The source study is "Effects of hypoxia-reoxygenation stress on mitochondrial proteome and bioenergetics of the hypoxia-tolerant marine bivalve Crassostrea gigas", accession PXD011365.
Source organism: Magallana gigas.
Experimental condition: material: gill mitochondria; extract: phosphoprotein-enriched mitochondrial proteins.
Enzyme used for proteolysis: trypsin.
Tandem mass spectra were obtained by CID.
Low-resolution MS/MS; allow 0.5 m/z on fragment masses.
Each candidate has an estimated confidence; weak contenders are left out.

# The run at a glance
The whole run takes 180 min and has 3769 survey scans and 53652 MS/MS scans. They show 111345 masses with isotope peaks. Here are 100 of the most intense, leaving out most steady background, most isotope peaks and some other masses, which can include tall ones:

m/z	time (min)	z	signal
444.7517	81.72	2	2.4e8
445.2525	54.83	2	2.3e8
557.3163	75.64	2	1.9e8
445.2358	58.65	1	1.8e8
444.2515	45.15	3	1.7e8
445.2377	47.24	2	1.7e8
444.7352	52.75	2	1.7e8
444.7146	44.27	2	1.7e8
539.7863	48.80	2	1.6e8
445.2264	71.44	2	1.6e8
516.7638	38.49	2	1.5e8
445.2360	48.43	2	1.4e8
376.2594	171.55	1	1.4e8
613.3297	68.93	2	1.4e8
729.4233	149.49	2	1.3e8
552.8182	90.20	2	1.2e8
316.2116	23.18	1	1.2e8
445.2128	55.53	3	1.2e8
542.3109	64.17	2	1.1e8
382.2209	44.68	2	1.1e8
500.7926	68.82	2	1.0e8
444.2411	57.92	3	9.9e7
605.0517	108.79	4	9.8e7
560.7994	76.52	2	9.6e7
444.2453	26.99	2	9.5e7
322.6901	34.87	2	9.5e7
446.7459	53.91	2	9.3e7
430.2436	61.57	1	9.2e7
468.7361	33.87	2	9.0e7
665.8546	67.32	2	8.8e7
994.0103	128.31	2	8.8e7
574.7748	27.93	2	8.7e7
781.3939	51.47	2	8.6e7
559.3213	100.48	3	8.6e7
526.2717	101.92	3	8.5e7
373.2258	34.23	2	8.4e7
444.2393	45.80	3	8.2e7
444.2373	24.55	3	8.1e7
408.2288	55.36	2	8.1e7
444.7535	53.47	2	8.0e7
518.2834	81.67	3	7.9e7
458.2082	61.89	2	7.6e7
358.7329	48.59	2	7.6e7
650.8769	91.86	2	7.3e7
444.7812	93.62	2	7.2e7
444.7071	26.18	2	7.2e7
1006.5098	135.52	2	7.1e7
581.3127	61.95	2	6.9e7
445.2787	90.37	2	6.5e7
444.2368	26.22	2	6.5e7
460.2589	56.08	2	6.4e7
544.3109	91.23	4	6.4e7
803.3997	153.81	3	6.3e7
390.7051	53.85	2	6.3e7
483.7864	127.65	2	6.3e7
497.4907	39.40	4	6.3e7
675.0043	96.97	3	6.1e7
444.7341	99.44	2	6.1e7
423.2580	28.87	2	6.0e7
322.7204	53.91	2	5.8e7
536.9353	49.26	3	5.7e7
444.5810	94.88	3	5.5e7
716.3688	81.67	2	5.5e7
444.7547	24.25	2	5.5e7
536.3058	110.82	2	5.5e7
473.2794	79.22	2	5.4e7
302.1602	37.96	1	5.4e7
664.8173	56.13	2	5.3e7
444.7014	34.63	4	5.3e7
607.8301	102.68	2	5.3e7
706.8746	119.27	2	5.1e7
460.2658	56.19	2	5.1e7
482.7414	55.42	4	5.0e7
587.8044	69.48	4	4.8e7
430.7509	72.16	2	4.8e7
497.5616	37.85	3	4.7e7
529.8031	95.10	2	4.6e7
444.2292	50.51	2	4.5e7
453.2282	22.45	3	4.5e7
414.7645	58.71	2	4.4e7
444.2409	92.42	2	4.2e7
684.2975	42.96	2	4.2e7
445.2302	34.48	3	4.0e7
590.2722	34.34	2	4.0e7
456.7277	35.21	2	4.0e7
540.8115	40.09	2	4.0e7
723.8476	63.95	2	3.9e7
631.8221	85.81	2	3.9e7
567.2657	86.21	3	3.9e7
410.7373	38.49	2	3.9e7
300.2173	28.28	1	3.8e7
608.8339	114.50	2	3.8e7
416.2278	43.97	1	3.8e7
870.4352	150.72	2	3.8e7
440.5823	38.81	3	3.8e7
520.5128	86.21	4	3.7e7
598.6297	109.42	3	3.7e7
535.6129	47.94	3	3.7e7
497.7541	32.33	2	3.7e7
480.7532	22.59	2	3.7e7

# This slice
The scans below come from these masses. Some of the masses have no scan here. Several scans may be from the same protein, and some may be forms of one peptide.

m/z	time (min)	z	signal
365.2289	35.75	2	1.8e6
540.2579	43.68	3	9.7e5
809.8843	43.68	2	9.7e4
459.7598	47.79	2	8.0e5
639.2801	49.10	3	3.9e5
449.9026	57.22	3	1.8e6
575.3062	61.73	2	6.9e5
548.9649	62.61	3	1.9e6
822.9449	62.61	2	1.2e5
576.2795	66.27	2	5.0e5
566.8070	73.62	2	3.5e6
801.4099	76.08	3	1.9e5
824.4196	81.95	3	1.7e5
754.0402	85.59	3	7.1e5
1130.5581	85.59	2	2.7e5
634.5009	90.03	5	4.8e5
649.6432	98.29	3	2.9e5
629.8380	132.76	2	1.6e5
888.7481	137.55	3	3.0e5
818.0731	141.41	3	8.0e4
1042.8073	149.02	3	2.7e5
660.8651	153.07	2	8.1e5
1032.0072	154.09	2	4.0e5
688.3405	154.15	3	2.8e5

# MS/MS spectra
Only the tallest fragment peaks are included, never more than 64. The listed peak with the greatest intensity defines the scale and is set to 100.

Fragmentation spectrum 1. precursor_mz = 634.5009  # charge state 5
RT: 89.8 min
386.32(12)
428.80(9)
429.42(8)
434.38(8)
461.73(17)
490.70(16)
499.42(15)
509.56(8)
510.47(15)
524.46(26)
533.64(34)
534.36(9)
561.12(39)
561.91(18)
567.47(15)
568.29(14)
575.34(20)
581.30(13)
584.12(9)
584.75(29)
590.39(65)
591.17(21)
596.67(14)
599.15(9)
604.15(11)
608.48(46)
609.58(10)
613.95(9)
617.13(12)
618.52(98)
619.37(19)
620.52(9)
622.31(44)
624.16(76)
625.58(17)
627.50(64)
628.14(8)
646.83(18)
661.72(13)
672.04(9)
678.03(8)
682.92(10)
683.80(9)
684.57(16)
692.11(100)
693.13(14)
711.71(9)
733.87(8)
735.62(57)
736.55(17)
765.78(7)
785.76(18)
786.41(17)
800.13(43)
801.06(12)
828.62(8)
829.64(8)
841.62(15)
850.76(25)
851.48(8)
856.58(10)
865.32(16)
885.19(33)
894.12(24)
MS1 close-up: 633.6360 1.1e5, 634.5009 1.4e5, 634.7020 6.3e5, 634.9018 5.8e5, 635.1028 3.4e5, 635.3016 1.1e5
Sequence: SNRPLPQDREEFETSFDTYGYHIPNR
Match confidence: fairly confident
Other possibilities: none
Protein: NDUFAF4-like protein (A0A8W8J0J2, Magallana gigas)
Ions assigned: 386.32 (y3), 499.42 (y4), 856.58 (y7), 692.11 (y11++), 800.13 (b13++), 533.64 (b13+++), 894.12 (b15++), 618.52 (y10++ or y5-H2O), 735.62 (b12++ or y12++), 850.76 (y14++ or b14++)

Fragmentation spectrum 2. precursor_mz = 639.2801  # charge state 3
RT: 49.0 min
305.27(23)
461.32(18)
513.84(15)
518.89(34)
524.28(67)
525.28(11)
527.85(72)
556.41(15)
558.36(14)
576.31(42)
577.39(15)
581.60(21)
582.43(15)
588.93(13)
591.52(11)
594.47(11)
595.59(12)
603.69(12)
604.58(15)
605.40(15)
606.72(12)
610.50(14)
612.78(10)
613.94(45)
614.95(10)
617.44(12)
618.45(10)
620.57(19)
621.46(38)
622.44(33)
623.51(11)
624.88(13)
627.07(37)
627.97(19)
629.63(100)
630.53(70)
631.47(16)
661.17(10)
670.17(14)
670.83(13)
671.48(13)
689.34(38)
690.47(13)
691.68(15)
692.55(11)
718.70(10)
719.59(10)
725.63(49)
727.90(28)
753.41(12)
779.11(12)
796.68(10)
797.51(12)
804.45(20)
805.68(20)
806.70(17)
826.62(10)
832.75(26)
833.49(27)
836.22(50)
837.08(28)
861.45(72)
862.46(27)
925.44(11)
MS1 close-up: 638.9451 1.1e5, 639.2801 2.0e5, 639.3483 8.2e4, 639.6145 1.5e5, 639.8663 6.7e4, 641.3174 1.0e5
Sequence: SYKDSDGN(+0.98)GEGDLDGVASK picked at isotope +1
Match confidence: fairly confident
Other possibilities: none
Protein: Neutral and basic amino acid transport protein rBAT (CGI_10008705, K1PSG6, Magallana gigas)
Ions assigned: 305.27 (y3), 461.32 (y5), 576.31 (y6), 689.34 (y7), 804.45 (y8), 861.45 (y9), 524.28 (y11++), 610.50 (y13++), 753.41 (b7), 925.44 (b9), 527.85 (b10++), 556.41 (b11++), 613.94 (b12++), 727.90 (b14++), 558.36 (y6-H2O), 518.89 (b10-H2O++), 577.39 (y6 iso1), 690.47 (y7 iso1), 862.46 (y9 iso1)

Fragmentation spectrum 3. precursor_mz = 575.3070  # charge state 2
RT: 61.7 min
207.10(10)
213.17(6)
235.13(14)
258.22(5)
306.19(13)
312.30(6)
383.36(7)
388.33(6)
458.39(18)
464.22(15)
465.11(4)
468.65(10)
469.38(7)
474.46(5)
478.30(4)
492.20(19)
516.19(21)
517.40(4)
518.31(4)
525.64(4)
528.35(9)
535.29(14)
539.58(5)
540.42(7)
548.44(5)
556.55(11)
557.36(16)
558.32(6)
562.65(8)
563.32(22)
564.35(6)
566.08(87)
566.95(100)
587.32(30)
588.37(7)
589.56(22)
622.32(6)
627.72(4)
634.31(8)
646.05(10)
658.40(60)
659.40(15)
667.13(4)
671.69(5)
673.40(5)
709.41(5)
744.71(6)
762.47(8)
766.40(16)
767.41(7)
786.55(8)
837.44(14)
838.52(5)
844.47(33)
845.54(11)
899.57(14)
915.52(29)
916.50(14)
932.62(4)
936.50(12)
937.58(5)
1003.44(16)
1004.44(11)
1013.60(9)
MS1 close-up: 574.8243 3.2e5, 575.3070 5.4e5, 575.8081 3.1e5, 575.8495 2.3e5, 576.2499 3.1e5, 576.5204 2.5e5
Sequence: YAAWAAQQLK
Match confidence: confident
Other possibilities: none
Protein: ER membrane protein complex subunit 2 (A0A8W8NKR1, Magallana gigas)
Ions assigned: 388.33 (y3), 516.19 (y4), 587.32 (y5), 658.40 (y6), 844.47 (y7), 915.52 (y8), 458.39 (y8++), 235.13 (b2), 306.19 (b3), 492.20 (b4), 563.32 (b5), 634.31 (b6), 762.47 (b7), 1003.44 (b9), 207.10 (a2), 464.22 (a4), 535.29 (a5), 566.08 (precursor-H2O++), 564.35 (b5 iso1), 588.37 (y5 iso1), 659.40 (y6 iso1), 845.54 (y7 iso1), 916.50 (y8 iso1), 1004.44 (b9 iso1)

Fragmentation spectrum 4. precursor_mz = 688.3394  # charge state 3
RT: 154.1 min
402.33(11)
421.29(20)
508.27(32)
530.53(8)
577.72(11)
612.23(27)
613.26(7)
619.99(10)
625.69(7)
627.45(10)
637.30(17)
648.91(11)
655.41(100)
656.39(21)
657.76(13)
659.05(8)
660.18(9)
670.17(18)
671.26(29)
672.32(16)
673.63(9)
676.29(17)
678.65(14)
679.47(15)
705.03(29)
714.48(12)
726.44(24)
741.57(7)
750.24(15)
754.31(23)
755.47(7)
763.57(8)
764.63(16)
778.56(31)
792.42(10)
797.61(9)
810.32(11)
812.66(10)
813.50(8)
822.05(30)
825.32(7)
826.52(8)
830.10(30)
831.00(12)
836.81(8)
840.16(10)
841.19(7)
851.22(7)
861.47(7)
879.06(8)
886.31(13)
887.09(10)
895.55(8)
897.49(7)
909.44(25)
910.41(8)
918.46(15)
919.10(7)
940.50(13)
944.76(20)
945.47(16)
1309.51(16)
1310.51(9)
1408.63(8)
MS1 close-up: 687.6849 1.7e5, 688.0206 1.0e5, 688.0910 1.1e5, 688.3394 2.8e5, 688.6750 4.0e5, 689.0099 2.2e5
Sequence: IGDYYPTVVDDAVFSFVR
Match confidence: confident
Other possibilities: none
Protein: Neutral and basic amino acid transport protein rBAT (CGI_10008705, K1PSG6, Magallana gigas)
Ions assigned: 421.29 (y3), 508.27 (y4), 754.31 (y6), 825.32 (y7), 940.50 (y8), 577.72 (y10++), 627.45 (y11++), 726.44 (y13++), 612.23 (b5), 810.32 (b7), 909.44 (b8), 619.99 (b11++), 1309.51 (b12), 1408.63 (b13), 705.03 (b13++), 778.56 (b14++), 822.05 (b15++), 895.55 (b16++), 637.30 (y5-H2O), 792.42 (b7-H2O), 655.41 (y5 or b12++), 613.26 (b5 iso1), 755.47 (y6 iso1), 910.41 (b8 iso1), 1310.51 (b12 iso1)

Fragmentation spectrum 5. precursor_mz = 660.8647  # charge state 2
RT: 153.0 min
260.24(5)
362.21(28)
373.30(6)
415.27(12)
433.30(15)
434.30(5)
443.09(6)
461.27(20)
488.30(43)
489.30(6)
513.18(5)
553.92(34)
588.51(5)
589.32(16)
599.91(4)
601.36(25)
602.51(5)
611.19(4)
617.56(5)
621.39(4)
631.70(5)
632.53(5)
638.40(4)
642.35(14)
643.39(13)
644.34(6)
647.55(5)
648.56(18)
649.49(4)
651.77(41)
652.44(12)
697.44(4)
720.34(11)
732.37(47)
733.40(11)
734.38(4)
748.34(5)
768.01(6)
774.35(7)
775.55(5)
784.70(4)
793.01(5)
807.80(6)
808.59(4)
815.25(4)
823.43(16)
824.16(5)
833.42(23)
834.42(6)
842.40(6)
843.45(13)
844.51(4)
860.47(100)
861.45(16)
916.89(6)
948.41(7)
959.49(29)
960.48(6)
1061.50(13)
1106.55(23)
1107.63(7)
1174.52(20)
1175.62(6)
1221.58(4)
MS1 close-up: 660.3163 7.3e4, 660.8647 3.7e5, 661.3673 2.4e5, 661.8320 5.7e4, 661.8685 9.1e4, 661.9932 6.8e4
Sequence: VDFVQMLDILK
Match confidence: confident
Other possibilities: none
Protein: NDUFAF4-like protein (A0A8W8J0J2, Magallana gigas)
Ions assigned: 260.24 (y2), 373.30 (y3), 488.30 (y4), 601.36 (y5), 732.37 (y6), 860.47 (y7), 959.49 (y8), 1106.55 (y9), 553.92 (y9++), 1221.58 (y10), 362.21 (b3), 461.27 (b4), 589.32 (b5), 720.34 (b6), 833.42 (b7), 948.41 (b8), 1061.50 (b9), 1174.52 (b10), 842.40 (y7-H2O), 843.45 (y7-NH3), 433.30 (a4), 651.77 (precursor-H2O++), 489.30 (y4 iso1), 602.51 (y5 iso1), 733.40 (y6 iso1), 834.42 (b7 iso1), 844.51 (y7-NH3 iso1), 861.45 (y7 iso1), 960.48 (y8 iso1), 1107.63 (y9 iso1), 1175.62 (b10 iso1)

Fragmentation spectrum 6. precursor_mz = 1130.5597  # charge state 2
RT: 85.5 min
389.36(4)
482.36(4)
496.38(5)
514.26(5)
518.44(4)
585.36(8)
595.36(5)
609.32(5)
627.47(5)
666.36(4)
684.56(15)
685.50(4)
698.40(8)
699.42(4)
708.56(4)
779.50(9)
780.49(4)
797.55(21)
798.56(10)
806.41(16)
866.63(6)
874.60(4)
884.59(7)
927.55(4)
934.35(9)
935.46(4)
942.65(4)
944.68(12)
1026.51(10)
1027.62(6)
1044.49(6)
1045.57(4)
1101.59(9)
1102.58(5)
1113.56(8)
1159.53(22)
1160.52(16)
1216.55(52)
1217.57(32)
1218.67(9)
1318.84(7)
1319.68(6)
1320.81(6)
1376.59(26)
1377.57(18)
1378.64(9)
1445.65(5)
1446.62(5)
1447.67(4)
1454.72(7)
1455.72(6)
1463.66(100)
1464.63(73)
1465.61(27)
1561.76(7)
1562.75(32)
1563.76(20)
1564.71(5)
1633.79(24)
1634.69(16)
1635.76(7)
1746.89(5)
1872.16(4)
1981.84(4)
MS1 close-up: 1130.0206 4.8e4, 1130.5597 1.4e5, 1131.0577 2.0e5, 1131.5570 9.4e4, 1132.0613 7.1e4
Sequence: LASEIIAVSC(+57.02)GPQQC(+57.02)QETLR
Match confidence: confident
Other possibilities: none
Protein: Electron transfer flavoprotein subunit beta (CGI_10011511, K1PB82, Magallana gigas)
Ions assigned: 389.36 (y3), 518.44 (y4), 806.41 (y6), 934.35 (y7), 1159.53 (y9), 1216.55 (y10), 1376.59 (y11), 1463.66 (y12), 1562.75 (y13), 1633.79 (y14), 1746.89 (y15), 514.26 (b5), 627.47 (b6), 698.40 (b7), 797.55 (b8), 884.59 (b9), 1101.59 (b11), 1454.72 (b14), 1445.65 (y12-H2O), 496.38 (b5-H2O), 779.50 (b8-H2O), 866.63 (b9-H2O), 1026.51 (b10-H2O), 699.42 (b7 iso1), 798.56 (b8 iso1), 935.46 (y7 iso1), 1027.62 (b10-H2O iso1), 1102.58 (b11 iso1), 1160.52 (y9 iso1), 1217.57 (y10 iso1), 1377.57 (y11 iso1), 1455.72 (b14 iso1), 1464.63 (y12 iso1), 1563.76 (y13 iso1), 1634.69 (y14 iso1)

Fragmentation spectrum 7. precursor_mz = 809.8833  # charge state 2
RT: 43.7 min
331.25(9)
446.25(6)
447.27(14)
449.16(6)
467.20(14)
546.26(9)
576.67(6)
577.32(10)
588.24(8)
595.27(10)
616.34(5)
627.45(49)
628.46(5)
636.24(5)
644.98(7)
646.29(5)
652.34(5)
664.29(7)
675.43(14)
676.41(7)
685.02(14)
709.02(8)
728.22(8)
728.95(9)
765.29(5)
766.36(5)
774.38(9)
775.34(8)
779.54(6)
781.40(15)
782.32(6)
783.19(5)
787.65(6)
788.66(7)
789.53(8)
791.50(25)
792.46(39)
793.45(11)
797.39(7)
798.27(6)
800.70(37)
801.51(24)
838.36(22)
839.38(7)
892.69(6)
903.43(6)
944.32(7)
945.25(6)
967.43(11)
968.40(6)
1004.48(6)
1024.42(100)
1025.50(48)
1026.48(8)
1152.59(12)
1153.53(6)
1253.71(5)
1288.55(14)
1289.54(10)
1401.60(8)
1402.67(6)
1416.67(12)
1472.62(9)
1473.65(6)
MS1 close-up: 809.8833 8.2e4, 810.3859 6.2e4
Sequence: YSDTKGEYSAADIAK
Match confidence: confident
Other possibilities: none
Protein: NDUFAF4-like protein (A0A8W8J0J2, Magallana gigas)
Ions assigned: 331.25 (y3), 446.25 (y4), 588.24 (y6), 675.43 (y7), 838.36 (y8), 967.43 (y9), 1024.42 (y10), 1152.59 (y11), 1253.71 (y12), 627.45 (y12++), 685.02 (y13++), 467.20 (b4), 595.27 (b5), 652.34 (b6), 781.40 (b7), 944.32 (b8), 1288.55 (b12), 1401.60 (b13), 1472.62 (b14), 449.16 (b4-H2O), 800.70 (precursor-H2O++), 676.41 (y7 iso1), 782.32 (b7 iso1), 839.38 (y8 iso1), 968.40 (y9 iso1), 1025.50 (y10 iso1), 1153.53 (y11 iso1), 1289.54 (b12 iso1), 1402.67 (b13 iso1), 1473.65 (b14 iso1)

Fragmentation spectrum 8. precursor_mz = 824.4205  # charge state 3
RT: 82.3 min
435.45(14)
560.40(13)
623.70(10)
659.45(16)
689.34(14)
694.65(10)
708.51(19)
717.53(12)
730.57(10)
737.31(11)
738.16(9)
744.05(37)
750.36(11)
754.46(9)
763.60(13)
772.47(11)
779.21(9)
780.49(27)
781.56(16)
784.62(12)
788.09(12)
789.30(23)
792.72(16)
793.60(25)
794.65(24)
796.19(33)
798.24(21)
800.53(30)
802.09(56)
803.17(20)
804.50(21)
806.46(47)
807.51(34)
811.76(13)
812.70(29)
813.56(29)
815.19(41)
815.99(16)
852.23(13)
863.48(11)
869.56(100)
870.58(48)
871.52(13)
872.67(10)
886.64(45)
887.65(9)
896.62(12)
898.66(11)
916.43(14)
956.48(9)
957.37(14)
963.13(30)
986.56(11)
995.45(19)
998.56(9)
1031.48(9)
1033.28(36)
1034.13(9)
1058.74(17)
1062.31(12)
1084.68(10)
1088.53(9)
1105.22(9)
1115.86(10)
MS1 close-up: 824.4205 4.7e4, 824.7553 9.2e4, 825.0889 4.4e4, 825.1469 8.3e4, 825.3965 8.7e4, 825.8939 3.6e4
Sequence: NKLPNESIVNYDSQPIVNAAER
Match confidence: fairly confident
Other possibilities: none
Protein: FAD synthase (CGI_10018574, K1R7T5, Magallana gigas)
Ions assigned: 560.40 (y5), 659.45 (y6), 772.47 (y7), 869.56 (y8), 1058.74 (y19++), 896.62 (b8), 694.65 (b12++), 802.09 (b14++), 956.48 (b17++), 754.46 (y7-H2O), 1084.68 (y10 or b20++), 870.58 (y8 iso1)

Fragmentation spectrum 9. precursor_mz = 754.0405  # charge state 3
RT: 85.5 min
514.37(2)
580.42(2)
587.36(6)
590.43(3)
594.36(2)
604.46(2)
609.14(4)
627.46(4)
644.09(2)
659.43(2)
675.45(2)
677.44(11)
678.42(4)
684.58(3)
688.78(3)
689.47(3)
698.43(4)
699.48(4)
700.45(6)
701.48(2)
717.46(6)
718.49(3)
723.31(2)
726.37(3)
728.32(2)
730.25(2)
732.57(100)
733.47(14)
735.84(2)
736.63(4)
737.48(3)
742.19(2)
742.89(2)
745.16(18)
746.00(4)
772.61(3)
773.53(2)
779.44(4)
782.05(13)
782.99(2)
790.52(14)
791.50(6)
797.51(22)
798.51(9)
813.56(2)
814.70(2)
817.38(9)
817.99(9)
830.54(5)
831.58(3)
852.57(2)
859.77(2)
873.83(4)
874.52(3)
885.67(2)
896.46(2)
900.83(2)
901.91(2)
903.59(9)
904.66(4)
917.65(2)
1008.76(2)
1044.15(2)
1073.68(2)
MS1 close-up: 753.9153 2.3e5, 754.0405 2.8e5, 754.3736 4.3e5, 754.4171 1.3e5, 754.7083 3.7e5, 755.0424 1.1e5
Same neutral mass as scan 6, at another charge and at about the same time. The peaks in common include scan 6's b6, b7 and b8.
Sequence: LASEIIAVSC(+57.02)GPQQC(+57.02)QETLR
Match confidence: fairly confident
Other possibilities: none
Protein: Electron transfer flavoprotein subunit beta (CGI_10011511, K1PB82, Magallana gigas)
Ions assigned: 688.78 (y11++), 732.57 (y12++), 782.05 (y13++), 817.38 (y14++), 627.46 (b6), 698.43 (b7), 797.51 (b8), 798.51 (b8 iso1)

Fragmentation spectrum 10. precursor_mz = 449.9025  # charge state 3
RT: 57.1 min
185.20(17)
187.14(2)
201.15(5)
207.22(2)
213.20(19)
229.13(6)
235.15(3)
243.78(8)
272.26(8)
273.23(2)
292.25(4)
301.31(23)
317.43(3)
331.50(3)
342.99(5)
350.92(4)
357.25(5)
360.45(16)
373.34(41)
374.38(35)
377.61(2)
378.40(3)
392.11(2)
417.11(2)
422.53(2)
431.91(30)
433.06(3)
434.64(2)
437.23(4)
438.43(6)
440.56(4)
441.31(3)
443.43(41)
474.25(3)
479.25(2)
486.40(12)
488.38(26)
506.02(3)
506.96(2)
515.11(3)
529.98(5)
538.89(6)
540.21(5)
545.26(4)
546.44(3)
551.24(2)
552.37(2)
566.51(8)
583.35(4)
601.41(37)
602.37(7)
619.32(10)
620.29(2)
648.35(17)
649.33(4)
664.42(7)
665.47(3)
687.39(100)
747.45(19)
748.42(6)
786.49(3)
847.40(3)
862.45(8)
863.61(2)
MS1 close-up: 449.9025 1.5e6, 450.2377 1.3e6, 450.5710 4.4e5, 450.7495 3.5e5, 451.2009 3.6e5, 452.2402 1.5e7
Sequence: KPSDYGVDITPR
Match confidence: fairly confident
Other possibilities: none
Protein: Electron transfer flavoprotein subunit beta (CGI_10011511, K1PB82, Magallana gigas)
Ions assigned: 272.26 (y2), 373.34 (y3), 486.40 (y4), 601.41 (y5), 301.31 (y5++), 350.92 (y6++), 648.35 (b6), 747.45 (b7), 862.45 (b8), 431.91 (b8++), 488.38 (b9++), 538.89 (b10++), 583.35 (y5-H2O), 602.37 (y5 iso1), 649.33 (b6 iso1), 748.42 (b7 iso1), 863.61 (b8 iso1)

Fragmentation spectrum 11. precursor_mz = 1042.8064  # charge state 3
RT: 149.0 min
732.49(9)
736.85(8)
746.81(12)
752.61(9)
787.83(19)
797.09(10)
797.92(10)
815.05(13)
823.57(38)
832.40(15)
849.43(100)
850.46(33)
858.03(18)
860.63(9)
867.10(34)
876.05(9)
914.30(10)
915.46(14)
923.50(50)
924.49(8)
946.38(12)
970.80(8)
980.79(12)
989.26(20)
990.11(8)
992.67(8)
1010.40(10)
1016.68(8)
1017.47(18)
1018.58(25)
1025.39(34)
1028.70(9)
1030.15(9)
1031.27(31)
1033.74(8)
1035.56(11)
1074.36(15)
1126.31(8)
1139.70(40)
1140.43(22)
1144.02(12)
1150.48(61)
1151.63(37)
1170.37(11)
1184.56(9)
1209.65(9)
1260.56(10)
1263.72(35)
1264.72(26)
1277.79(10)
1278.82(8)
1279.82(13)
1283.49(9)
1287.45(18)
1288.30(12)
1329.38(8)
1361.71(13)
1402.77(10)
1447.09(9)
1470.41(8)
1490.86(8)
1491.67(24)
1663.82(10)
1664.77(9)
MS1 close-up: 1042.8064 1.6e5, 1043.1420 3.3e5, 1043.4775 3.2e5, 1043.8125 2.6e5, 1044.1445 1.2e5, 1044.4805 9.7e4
Sequence: none found

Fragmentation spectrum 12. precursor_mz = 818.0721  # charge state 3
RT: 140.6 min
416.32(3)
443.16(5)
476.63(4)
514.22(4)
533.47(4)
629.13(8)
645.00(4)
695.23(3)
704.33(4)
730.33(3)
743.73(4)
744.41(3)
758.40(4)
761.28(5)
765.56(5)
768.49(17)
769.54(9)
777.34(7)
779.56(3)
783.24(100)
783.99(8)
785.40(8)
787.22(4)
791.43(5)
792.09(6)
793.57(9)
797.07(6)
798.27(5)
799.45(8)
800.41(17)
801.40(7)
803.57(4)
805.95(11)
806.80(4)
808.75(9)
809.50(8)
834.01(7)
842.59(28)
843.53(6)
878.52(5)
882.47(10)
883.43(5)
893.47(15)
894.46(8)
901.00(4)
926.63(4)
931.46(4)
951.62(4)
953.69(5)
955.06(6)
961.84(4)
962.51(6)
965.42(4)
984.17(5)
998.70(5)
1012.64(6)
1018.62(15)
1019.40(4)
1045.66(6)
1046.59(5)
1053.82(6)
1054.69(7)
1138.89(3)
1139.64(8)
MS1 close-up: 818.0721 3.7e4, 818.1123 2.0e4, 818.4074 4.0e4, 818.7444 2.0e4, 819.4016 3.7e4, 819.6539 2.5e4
Sequence: no confident match

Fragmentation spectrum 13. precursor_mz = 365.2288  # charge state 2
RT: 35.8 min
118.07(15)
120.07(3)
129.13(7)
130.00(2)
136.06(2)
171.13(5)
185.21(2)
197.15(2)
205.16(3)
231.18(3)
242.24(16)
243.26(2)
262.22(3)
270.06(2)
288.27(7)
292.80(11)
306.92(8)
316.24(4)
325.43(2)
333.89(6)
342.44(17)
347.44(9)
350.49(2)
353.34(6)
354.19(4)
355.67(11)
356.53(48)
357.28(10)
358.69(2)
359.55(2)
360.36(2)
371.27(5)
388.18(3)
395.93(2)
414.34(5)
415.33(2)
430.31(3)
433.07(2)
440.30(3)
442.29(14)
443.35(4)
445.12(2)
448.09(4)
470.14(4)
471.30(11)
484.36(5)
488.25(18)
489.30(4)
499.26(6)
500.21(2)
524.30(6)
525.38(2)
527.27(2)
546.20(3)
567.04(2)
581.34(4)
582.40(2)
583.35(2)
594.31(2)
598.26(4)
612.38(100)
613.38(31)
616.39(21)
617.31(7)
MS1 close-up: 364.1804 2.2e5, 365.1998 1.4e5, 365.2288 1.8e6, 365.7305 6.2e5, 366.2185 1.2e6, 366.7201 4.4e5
Sequence: LKEAGLV
Match confidence: confident
Other possibilities: none
Protein: Electron transfer flavoprotein subunit beta (CGI_10011511, K1PB82, Magallana gigas)
Ions assigned: 118.07 (y1), 231.18 (y2), 288.27 (y3), 488.25 (y5), 616.39 (y6), 242.24 (b2), 371.27 (b3), 442.29 (b4), 499.26 (b5), 612.38 (b6), 306.92 (b6++), 594.31 (b6-H2O), 471.30 (a5), 356.53 (precursor-H2O++), 443.35 (b4 iso1), 489.30 (y5 iso1), 500.21 (b5 iso1), 613.38 (b6 iso1), 617.31 (y6 iso1)

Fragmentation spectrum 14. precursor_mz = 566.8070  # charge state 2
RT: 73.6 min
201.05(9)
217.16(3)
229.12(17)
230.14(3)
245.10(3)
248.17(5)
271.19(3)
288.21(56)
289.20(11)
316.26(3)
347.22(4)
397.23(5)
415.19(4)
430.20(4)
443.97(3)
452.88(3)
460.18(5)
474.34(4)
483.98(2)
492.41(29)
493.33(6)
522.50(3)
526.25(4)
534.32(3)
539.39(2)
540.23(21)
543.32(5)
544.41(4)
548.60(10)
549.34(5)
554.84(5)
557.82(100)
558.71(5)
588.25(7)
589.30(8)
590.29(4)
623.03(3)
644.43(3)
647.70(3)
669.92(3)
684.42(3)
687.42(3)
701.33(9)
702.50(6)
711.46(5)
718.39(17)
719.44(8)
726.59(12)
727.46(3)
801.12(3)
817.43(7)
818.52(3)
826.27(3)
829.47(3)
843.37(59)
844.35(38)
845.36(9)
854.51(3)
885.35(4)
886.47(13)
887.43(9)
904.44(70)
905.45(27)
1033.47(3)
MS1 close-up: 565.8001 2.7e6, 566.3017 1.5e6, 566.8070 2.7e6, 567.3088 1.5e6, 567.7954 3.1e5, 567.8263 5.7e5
Sequence: VESVEELVTK
Match confidence: confident
Other possibilities: none
Protein: Electron transfer flavoprotein subunit beta (CGI_10011511, K1PB82, Magallana gigas)
Ions assigned: 248.17 (y2), 347.22 (y3), 460.18 (y4), 589.30 (y5), 718.39 (y6), 817.43 (y7), 904.44 (y8), 1033.47 (y9), 229.12 (b2), 316.26 (b3), 415.19 (b4), 885.35 (b8), 701.33 (y6-NH3), 886.47 (y8-H2O), 397.23 (b4-H2O), 526.25 (b5-H2O), 201.05 (a2), 288.21 (a3), 557.82 (precursor-H2O++), 719.44 (y6 iso1), 818.52 (y7 iso1), 905.45 (y8 iso1)

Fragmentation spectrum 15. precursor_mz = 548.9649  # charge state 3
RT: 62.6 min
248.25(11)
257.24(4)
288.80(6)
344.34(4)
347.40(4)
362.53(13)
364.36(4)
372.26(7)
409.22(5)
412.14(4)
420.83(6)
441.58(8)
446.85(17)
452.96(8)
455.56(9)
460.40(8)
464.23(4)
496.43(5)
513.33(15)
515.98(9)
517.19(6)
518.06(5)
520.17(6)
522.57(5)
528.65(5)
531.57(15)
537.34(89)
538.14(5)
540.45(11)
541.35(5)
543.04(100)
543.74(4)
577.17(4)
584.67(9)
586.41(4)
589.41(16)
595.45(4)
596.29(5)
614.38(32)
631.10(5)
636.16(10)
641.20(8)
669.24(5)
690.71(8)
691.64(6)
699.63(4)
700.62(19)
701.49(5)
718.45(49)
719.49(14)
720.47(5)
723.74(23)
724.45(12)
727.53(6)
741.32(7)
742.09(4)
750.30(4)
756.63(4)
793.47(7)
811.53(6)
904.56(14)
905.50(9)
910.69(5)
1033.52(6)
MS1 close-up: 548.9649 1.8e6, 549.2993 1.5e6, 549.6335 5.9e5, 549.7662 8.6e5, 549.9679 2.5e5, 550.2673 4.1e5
Against scan 14, this peptide measures about 512.27 Da heavier. Shared peaks include scan 14's y2, y3, y4, y5, y6, y8 and y9.
Sequence: QAGQKVESVEELVTK
Match confidence: confident
Other possibilities: none
Protein: Electron transfer flavoprotein subunit beta (CGI_10011511, K1PB82, Magallana gigas)
Ions assigned: 248.25 (y2), 347.40 (y3), 460.40 (y4), 589.41 (y5), 718.45 (y6), 409.22 (y7++), 904.56 (y8), 452.96 (y8++), 1033.52 (y9), 631.10 (y11++), 723.74 (y13++), 513.33 (b5), 595.45 (b6-NH3), 724.45 (b7-NH3), 543.04 (precursor-H2O+++), 719.49 (y6 iso1), 905.50 (y8 iso1)

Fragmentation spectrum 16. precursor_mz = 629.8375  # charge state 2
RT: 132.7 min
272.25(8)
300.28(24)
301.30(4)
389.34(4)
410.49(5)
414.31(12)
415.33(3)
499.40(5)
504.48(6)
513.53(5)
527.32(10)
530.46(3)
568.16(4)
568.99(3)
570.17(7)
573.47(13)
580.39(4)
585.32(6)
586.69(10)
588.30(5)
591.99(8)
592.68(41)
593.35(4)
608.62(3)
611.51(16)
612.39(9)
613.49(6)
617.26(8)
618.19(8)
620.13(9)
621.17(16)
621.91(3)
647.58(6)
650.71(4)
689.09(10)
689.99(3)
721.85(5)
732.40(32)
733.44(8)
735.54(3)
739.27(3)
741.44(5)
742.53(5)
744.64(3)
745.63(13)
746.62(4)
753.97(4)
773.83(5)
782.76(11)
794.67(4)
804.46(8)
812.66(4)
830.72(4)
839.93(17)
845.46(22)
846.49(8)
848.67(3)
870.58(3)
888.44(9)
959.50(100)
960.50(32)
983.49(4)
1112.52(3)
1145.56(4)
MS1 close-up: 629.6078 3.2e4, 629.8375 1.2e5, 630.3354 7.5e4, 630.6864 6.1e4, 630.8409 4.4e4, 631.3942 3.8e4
Sequence: IWNIDDLIEK
Match confidence: confident
Other possibilities: none
Protein: Uncharacterized protein (A0A8W8JEM4, Magallana gigas)
Ions assigned: 389.34 (y3), 617.26 (y5), 732.40 (y6), 845.46 (y7), 959.50 (y8), 1145.56 (y9), 573.47 (y9++), 300.28 (b2), 414.31 (b3), 527.32 (b4), 870.58 (b7), 983.49 (b8), 1112.52 (b9), 739.27 (b6-H2O), 272.25 (a2), 499.40 (a4), 621.17 (precursor-H2O++), 415.33 (b3 iso1), 733.44 (y6 iso1), 846.49 (y7 iso1), 960.50 (y8 iso1)

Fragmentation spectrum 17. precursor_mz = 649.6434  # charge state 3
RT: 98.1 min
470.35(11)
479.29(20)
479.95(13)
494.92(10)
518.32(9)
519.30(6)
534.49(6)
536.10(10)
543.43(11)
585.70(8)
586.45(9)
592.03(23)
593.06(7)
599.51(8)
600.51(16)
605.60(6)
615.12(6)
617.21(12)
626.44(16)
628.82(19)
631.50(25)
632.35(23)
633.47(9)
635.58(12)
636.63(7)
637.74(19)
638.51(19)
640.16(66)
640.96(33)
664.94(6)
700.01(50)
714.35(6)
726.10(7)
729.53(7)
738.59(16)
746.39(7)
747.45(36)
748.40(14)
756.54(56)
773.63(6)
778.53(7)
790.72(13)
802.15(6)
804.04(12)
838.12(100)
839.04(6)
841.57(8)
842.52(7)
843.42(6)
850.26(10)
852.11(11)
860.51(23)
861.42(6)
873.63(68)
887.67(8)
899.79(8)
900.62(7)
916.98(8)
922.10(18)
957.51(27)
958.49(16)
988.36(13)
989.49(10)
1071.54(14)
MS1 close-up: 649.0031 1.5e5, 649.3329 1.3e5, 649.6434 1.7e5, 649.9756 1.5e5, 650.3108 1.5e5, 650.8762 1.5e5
Sequence: NSAYLFTDYDLRDEPK
Match confidence: confident
Other possibilities: none
Protein: Neutral and basic amino acid transport protein rBAT (CGI_10008705, K1PSG6, Magallana gigas)
Ions assigned: 518.32 (y8++), 626.44 (y10++), 700.01 (y11++), 756.54 (y12++), 838.12 (y13++), 873.63 (y14++), 916.98 (y15++)

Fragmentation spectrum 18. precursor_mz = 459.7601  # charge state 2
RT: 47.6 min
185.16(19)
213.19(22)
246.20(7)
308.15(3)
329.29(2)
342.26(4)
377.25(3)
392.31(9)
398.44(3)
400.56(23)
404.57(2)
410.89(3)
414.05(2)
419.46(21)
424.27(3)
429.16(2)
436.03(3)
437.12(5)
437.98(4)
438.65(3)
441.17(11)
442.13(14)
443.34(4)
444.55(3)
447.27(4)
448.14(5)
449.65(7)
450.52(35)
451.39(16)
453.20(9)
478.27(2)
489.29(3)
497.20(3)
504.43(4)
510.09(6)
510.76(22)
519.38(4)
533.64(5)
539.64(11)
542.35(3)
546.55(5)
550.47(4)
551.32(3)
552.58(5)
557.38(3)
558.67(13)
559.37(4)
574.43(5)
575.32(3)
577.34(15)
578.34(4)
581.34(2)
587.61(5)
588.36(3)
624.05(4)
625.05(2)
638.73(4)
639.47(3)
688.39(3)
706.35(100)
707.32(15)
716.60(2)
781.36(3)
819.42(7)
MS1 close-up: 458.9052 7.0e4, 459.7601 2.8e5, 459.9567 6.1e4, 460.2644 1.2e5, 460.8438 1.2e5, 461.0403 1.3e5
Sequence: VLESLTEK
Match confidence: fairly confident
Other possibilities: none
Protein: ER membrane protein complex subunit 2 (A0A8W8NKR1, Magallana gigas)
Ions assigned: 377.25 (y3), 577.34 (y5), 706.35 (y6), 819.42 (y7), 213.19 (b2), 342.26 (b3), 429.16 (b4), 542.35 (b5), 559.37 (y5-H2O), 688.39 (y6-H2O), 185.16 (a2), 450.52 (precursor-H2O++), 578.34 (y5 iso1), 707.32 (y6 iso1)

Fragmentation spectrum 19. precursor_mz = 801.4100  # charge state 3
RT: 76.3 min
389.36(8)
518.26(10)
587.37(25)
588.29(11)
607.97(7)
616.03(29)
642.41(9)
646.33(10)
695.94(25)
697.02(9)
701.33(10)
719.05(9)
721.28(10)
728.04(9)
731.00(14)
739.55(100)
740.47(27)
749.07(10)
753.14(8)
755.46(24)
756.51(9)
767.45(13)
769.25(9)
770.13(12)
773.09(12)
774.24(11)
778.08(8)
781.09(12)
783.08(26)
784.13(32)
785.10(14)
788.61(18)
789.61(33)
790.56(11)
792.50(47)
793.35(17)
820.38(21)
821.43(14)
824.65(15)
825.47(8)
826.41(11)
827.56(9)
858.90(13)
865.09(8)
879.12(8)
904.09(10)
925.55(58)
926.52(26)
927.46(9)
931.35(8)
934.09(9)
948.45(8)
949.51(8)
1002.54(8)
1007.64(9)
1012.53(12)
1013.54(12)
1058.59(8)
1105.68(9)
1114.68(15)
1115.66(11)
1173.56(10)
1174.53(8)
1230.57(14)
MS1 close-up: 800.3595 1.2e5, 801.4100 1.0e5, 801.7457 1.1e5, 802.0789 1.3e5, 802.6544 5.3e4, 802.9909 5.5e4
Compared with scan 6, the neutral mass is about 142.10 Da heavier. Recurring here: that scan's y3 and y4. Shifted by that mass: scan 6's y6 to 948.45 (y7 here).
Sequence: KLASEIIAVSC(+57.02)GPQQC(+71.04)QETLR
Match confidence: leaning
Other possibilities: none
Protein: Electron transfer flavoprotein subunit beta (CGI_10011511, K1PB82, Magallana gigas), if the peptide is right
Ions assigned: 389.36 (y3), 518.26 (y4), 646.33 (y5), 820.38 (y6), 948.45 (y7), 1173.56 (y9), 1230.57 (y10), 616.03 (y10++), 695.94 (y11++), 739.55 (y12++), 824.65 (y14++), 642.41 (b6), 755.46 (b7), 826.41 (b8), 925.55 (b9), 1012.53 (b10), 728.04 (b14++), 879.12 (b16++), 1007.64 (b18++), 1114.68 (b20++), 931.35 (y7-NH3), 719.05 (b14-H2O++), 783.08 (b15-H2O++), 934.09 (b17-H2O++), 1105.68 (b20-H2O++), 756.51 (b7 iso1), 926.52 (b9 iso1), 1174.53 (y9 iso1)

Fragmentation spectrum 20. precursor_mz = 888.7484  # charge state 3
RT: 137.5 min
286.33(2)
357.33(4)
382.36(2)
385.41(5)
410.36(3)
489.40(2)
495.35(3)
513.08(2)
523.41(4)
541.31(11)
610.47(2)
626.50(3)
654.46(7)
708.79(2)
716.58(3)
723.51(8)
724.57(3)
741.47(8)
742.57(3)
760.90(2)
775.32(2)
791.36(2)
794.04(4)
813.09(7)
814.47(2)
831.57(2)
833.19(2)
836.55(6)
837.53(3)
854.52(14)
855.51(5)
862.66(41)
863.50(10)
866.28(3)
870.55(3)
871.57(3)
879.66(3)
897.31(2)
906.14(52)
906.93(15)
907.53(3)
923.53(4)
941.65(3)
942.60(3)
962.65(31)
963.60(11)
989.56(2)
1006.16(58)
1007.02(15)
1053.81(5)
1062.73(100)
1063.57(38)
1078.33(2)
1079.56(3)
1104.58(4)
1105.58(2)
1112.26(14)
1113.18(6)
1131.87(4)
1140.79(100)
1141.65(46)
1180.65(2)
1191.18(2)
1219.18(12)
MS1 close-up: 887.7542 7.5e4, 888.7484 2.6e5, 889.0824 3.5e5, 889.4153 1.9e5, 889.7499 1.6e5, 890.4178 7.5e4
Sequence: DLGVGVISLSPDYEDDGTDGDFHIK
Match confidence: confident
Other possibilities: none
Protein: Neutral and basic amino acid transport protein rBAT (CGI_10008705, K1PSG6, Magallana gigas)
Ions assigned: 831.57 (y7), 989.56 (y9), 1104.58 (y10), 862.66 (y15++), 906.14 (y16++), 962.65 (y17++), 1006.16 (y18++), 1062.73 (y19++), 1112.26 (y20++), 1140.79 (y21++), 541.31 (b6), 654.46 (b7), 741.47 (b8), 854.52 (b9), 941.65 (b10), 523.41 (b6-H2O), 836.55 (b9-H2O), 923.53 (b10-H2O), 742.57 (b8 iso1), 837.53 (b9-H2O iso1), 855.51 (b9 iso1), 942.60 (b10 iso1), 1105.58 (y10 iso1)

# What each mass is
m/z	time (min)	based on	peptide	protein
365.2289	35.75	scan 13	LKEAGLV	Electron transfer flavoprotein subunit beta (K1PB82)
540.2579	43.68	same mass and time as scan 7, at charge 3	YSDTKGEYSAADIAK	NDUFAF4-like protein (A0A8W8J0J2)
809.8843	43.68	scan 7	YSDTKGEYSAADIAK	NDUFAF4-like protein (A0A8W8J0J2)
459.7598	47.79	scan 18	VLESLTEK	ER membrane protein complex subunit 2 (A0A8W8NKR1)
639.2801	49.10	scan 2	SYKDSDGN(+0.98)GEGDLDGVASK picked at isotope +1	Neutral and basic amino acid transport protein rBAT (K1PSG6)
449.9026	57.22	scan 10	KPSDYGVDITPR	Electron transfer flavoprotein subunit beta (K1PB82)
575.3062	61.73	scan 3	YAAWAAQQLK	ER membrane protein complex subunit 2 (A0A8W8NKR1)
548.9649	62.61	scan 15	QAGQKVESVEELVTK	Electron transfer flavoprotein subunit beta (K1PB82)
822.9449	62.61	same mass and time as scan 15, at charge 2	QAGQKVESVEELVTK	Electron transfer flavoprotein subunit beta (K1PB82)
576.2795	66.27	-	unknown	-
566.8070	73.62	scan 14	VESVEELVTK	Electron transfer flavoprotein subunit beta (K1PB82)
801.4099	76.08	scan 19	KLASEIIAVSC(+57.02)GPQQC(+71.04)QETLR (uncertain)	Electron transfer flavoprotein subunit beta (K1PB82), if the peptide is right
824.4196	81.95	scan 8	NKLPNESIVNYDSQPIVNAAER	FAD synthase (K1R7T5)
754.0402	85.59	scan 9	LASEIIAVSC(+57.02)GPQQC(+57.02)QETLR	Electron transfer flavoprotein subunit beta (K1PB82)
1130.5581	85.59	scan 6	LASEIIAVSC(+57.02)GPQQC(+57.02)QETLR	Electron transfer flavoprotein subunit beta (K1PB82)
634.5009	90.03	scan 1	SNRPLPQDREEFETSFDTYGYHIPNR	NDUFAF4-like protein (A0A8W8J0J2)
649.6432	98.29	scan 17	NSAYLFTDYDLRDEPK	Neutral and basic amino acid transport protein rBAT (K1PSG6)
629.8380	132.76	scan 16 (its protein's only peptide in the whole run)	IWNIDDLIEK	Uncharacterized protein (A0A8W8JEM4) (rests on one peptide)
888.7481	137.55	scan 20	DLGVGVISLSPDYEDDGTDGDFHIK	Neutral and basic amino acid transport protein rBAT (K1PSG6)
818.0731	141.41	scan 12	unknown	-
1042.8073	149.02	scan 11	unknown	-
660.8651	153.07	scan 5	VDFVQMLDILK	NDUFAF4-like protein (A0A8W8J0J2)
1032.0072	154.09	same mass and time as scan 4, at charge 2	IGDYYPTVVDDAVFSFVR	Neutral and basic amino acid transport protein rBAT (K1PSG6)
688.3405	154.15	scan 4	IGDYYPTVVDDAVFSFVR	Neutral and basic amino acid transport protein rBAT (K1PSG6)

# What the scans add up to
- Scans 1, 5 and 7: 3 peptides of NDUFAF4-like protein (A0A8W8J0J2, Magallana gigas). These scans cover residues 83-108, 114-124 and 126-140 of its 198 residues.
- Scans 2, 4, 17 and 20: 4 peptides of Neutral and basic amino acid transport protein rBAT (CGI_10008705, K1PSG6, Magallana gigas). These scans cover residues 105-123, 129-153, 285-300 and 527-544 of its 630 residues.
- Scans 3 and 18: 2 peptides of ER membrane protein complex subunit 2 (A0A8W8NKR1, Magallana gigas). These scans cover residues 249-258 and 282-289 of its 292 residues.
- Scans 6, 9, 10, 13, 14 and 15: 5 peptides of Electron transfer flavoprotein subunit beta (CGI_10011511, K1PB82, Magallana gigas). These scans cover residues 57-76, 210-221 and 234-255 of its 255 residues. Scan 19 may belong here too.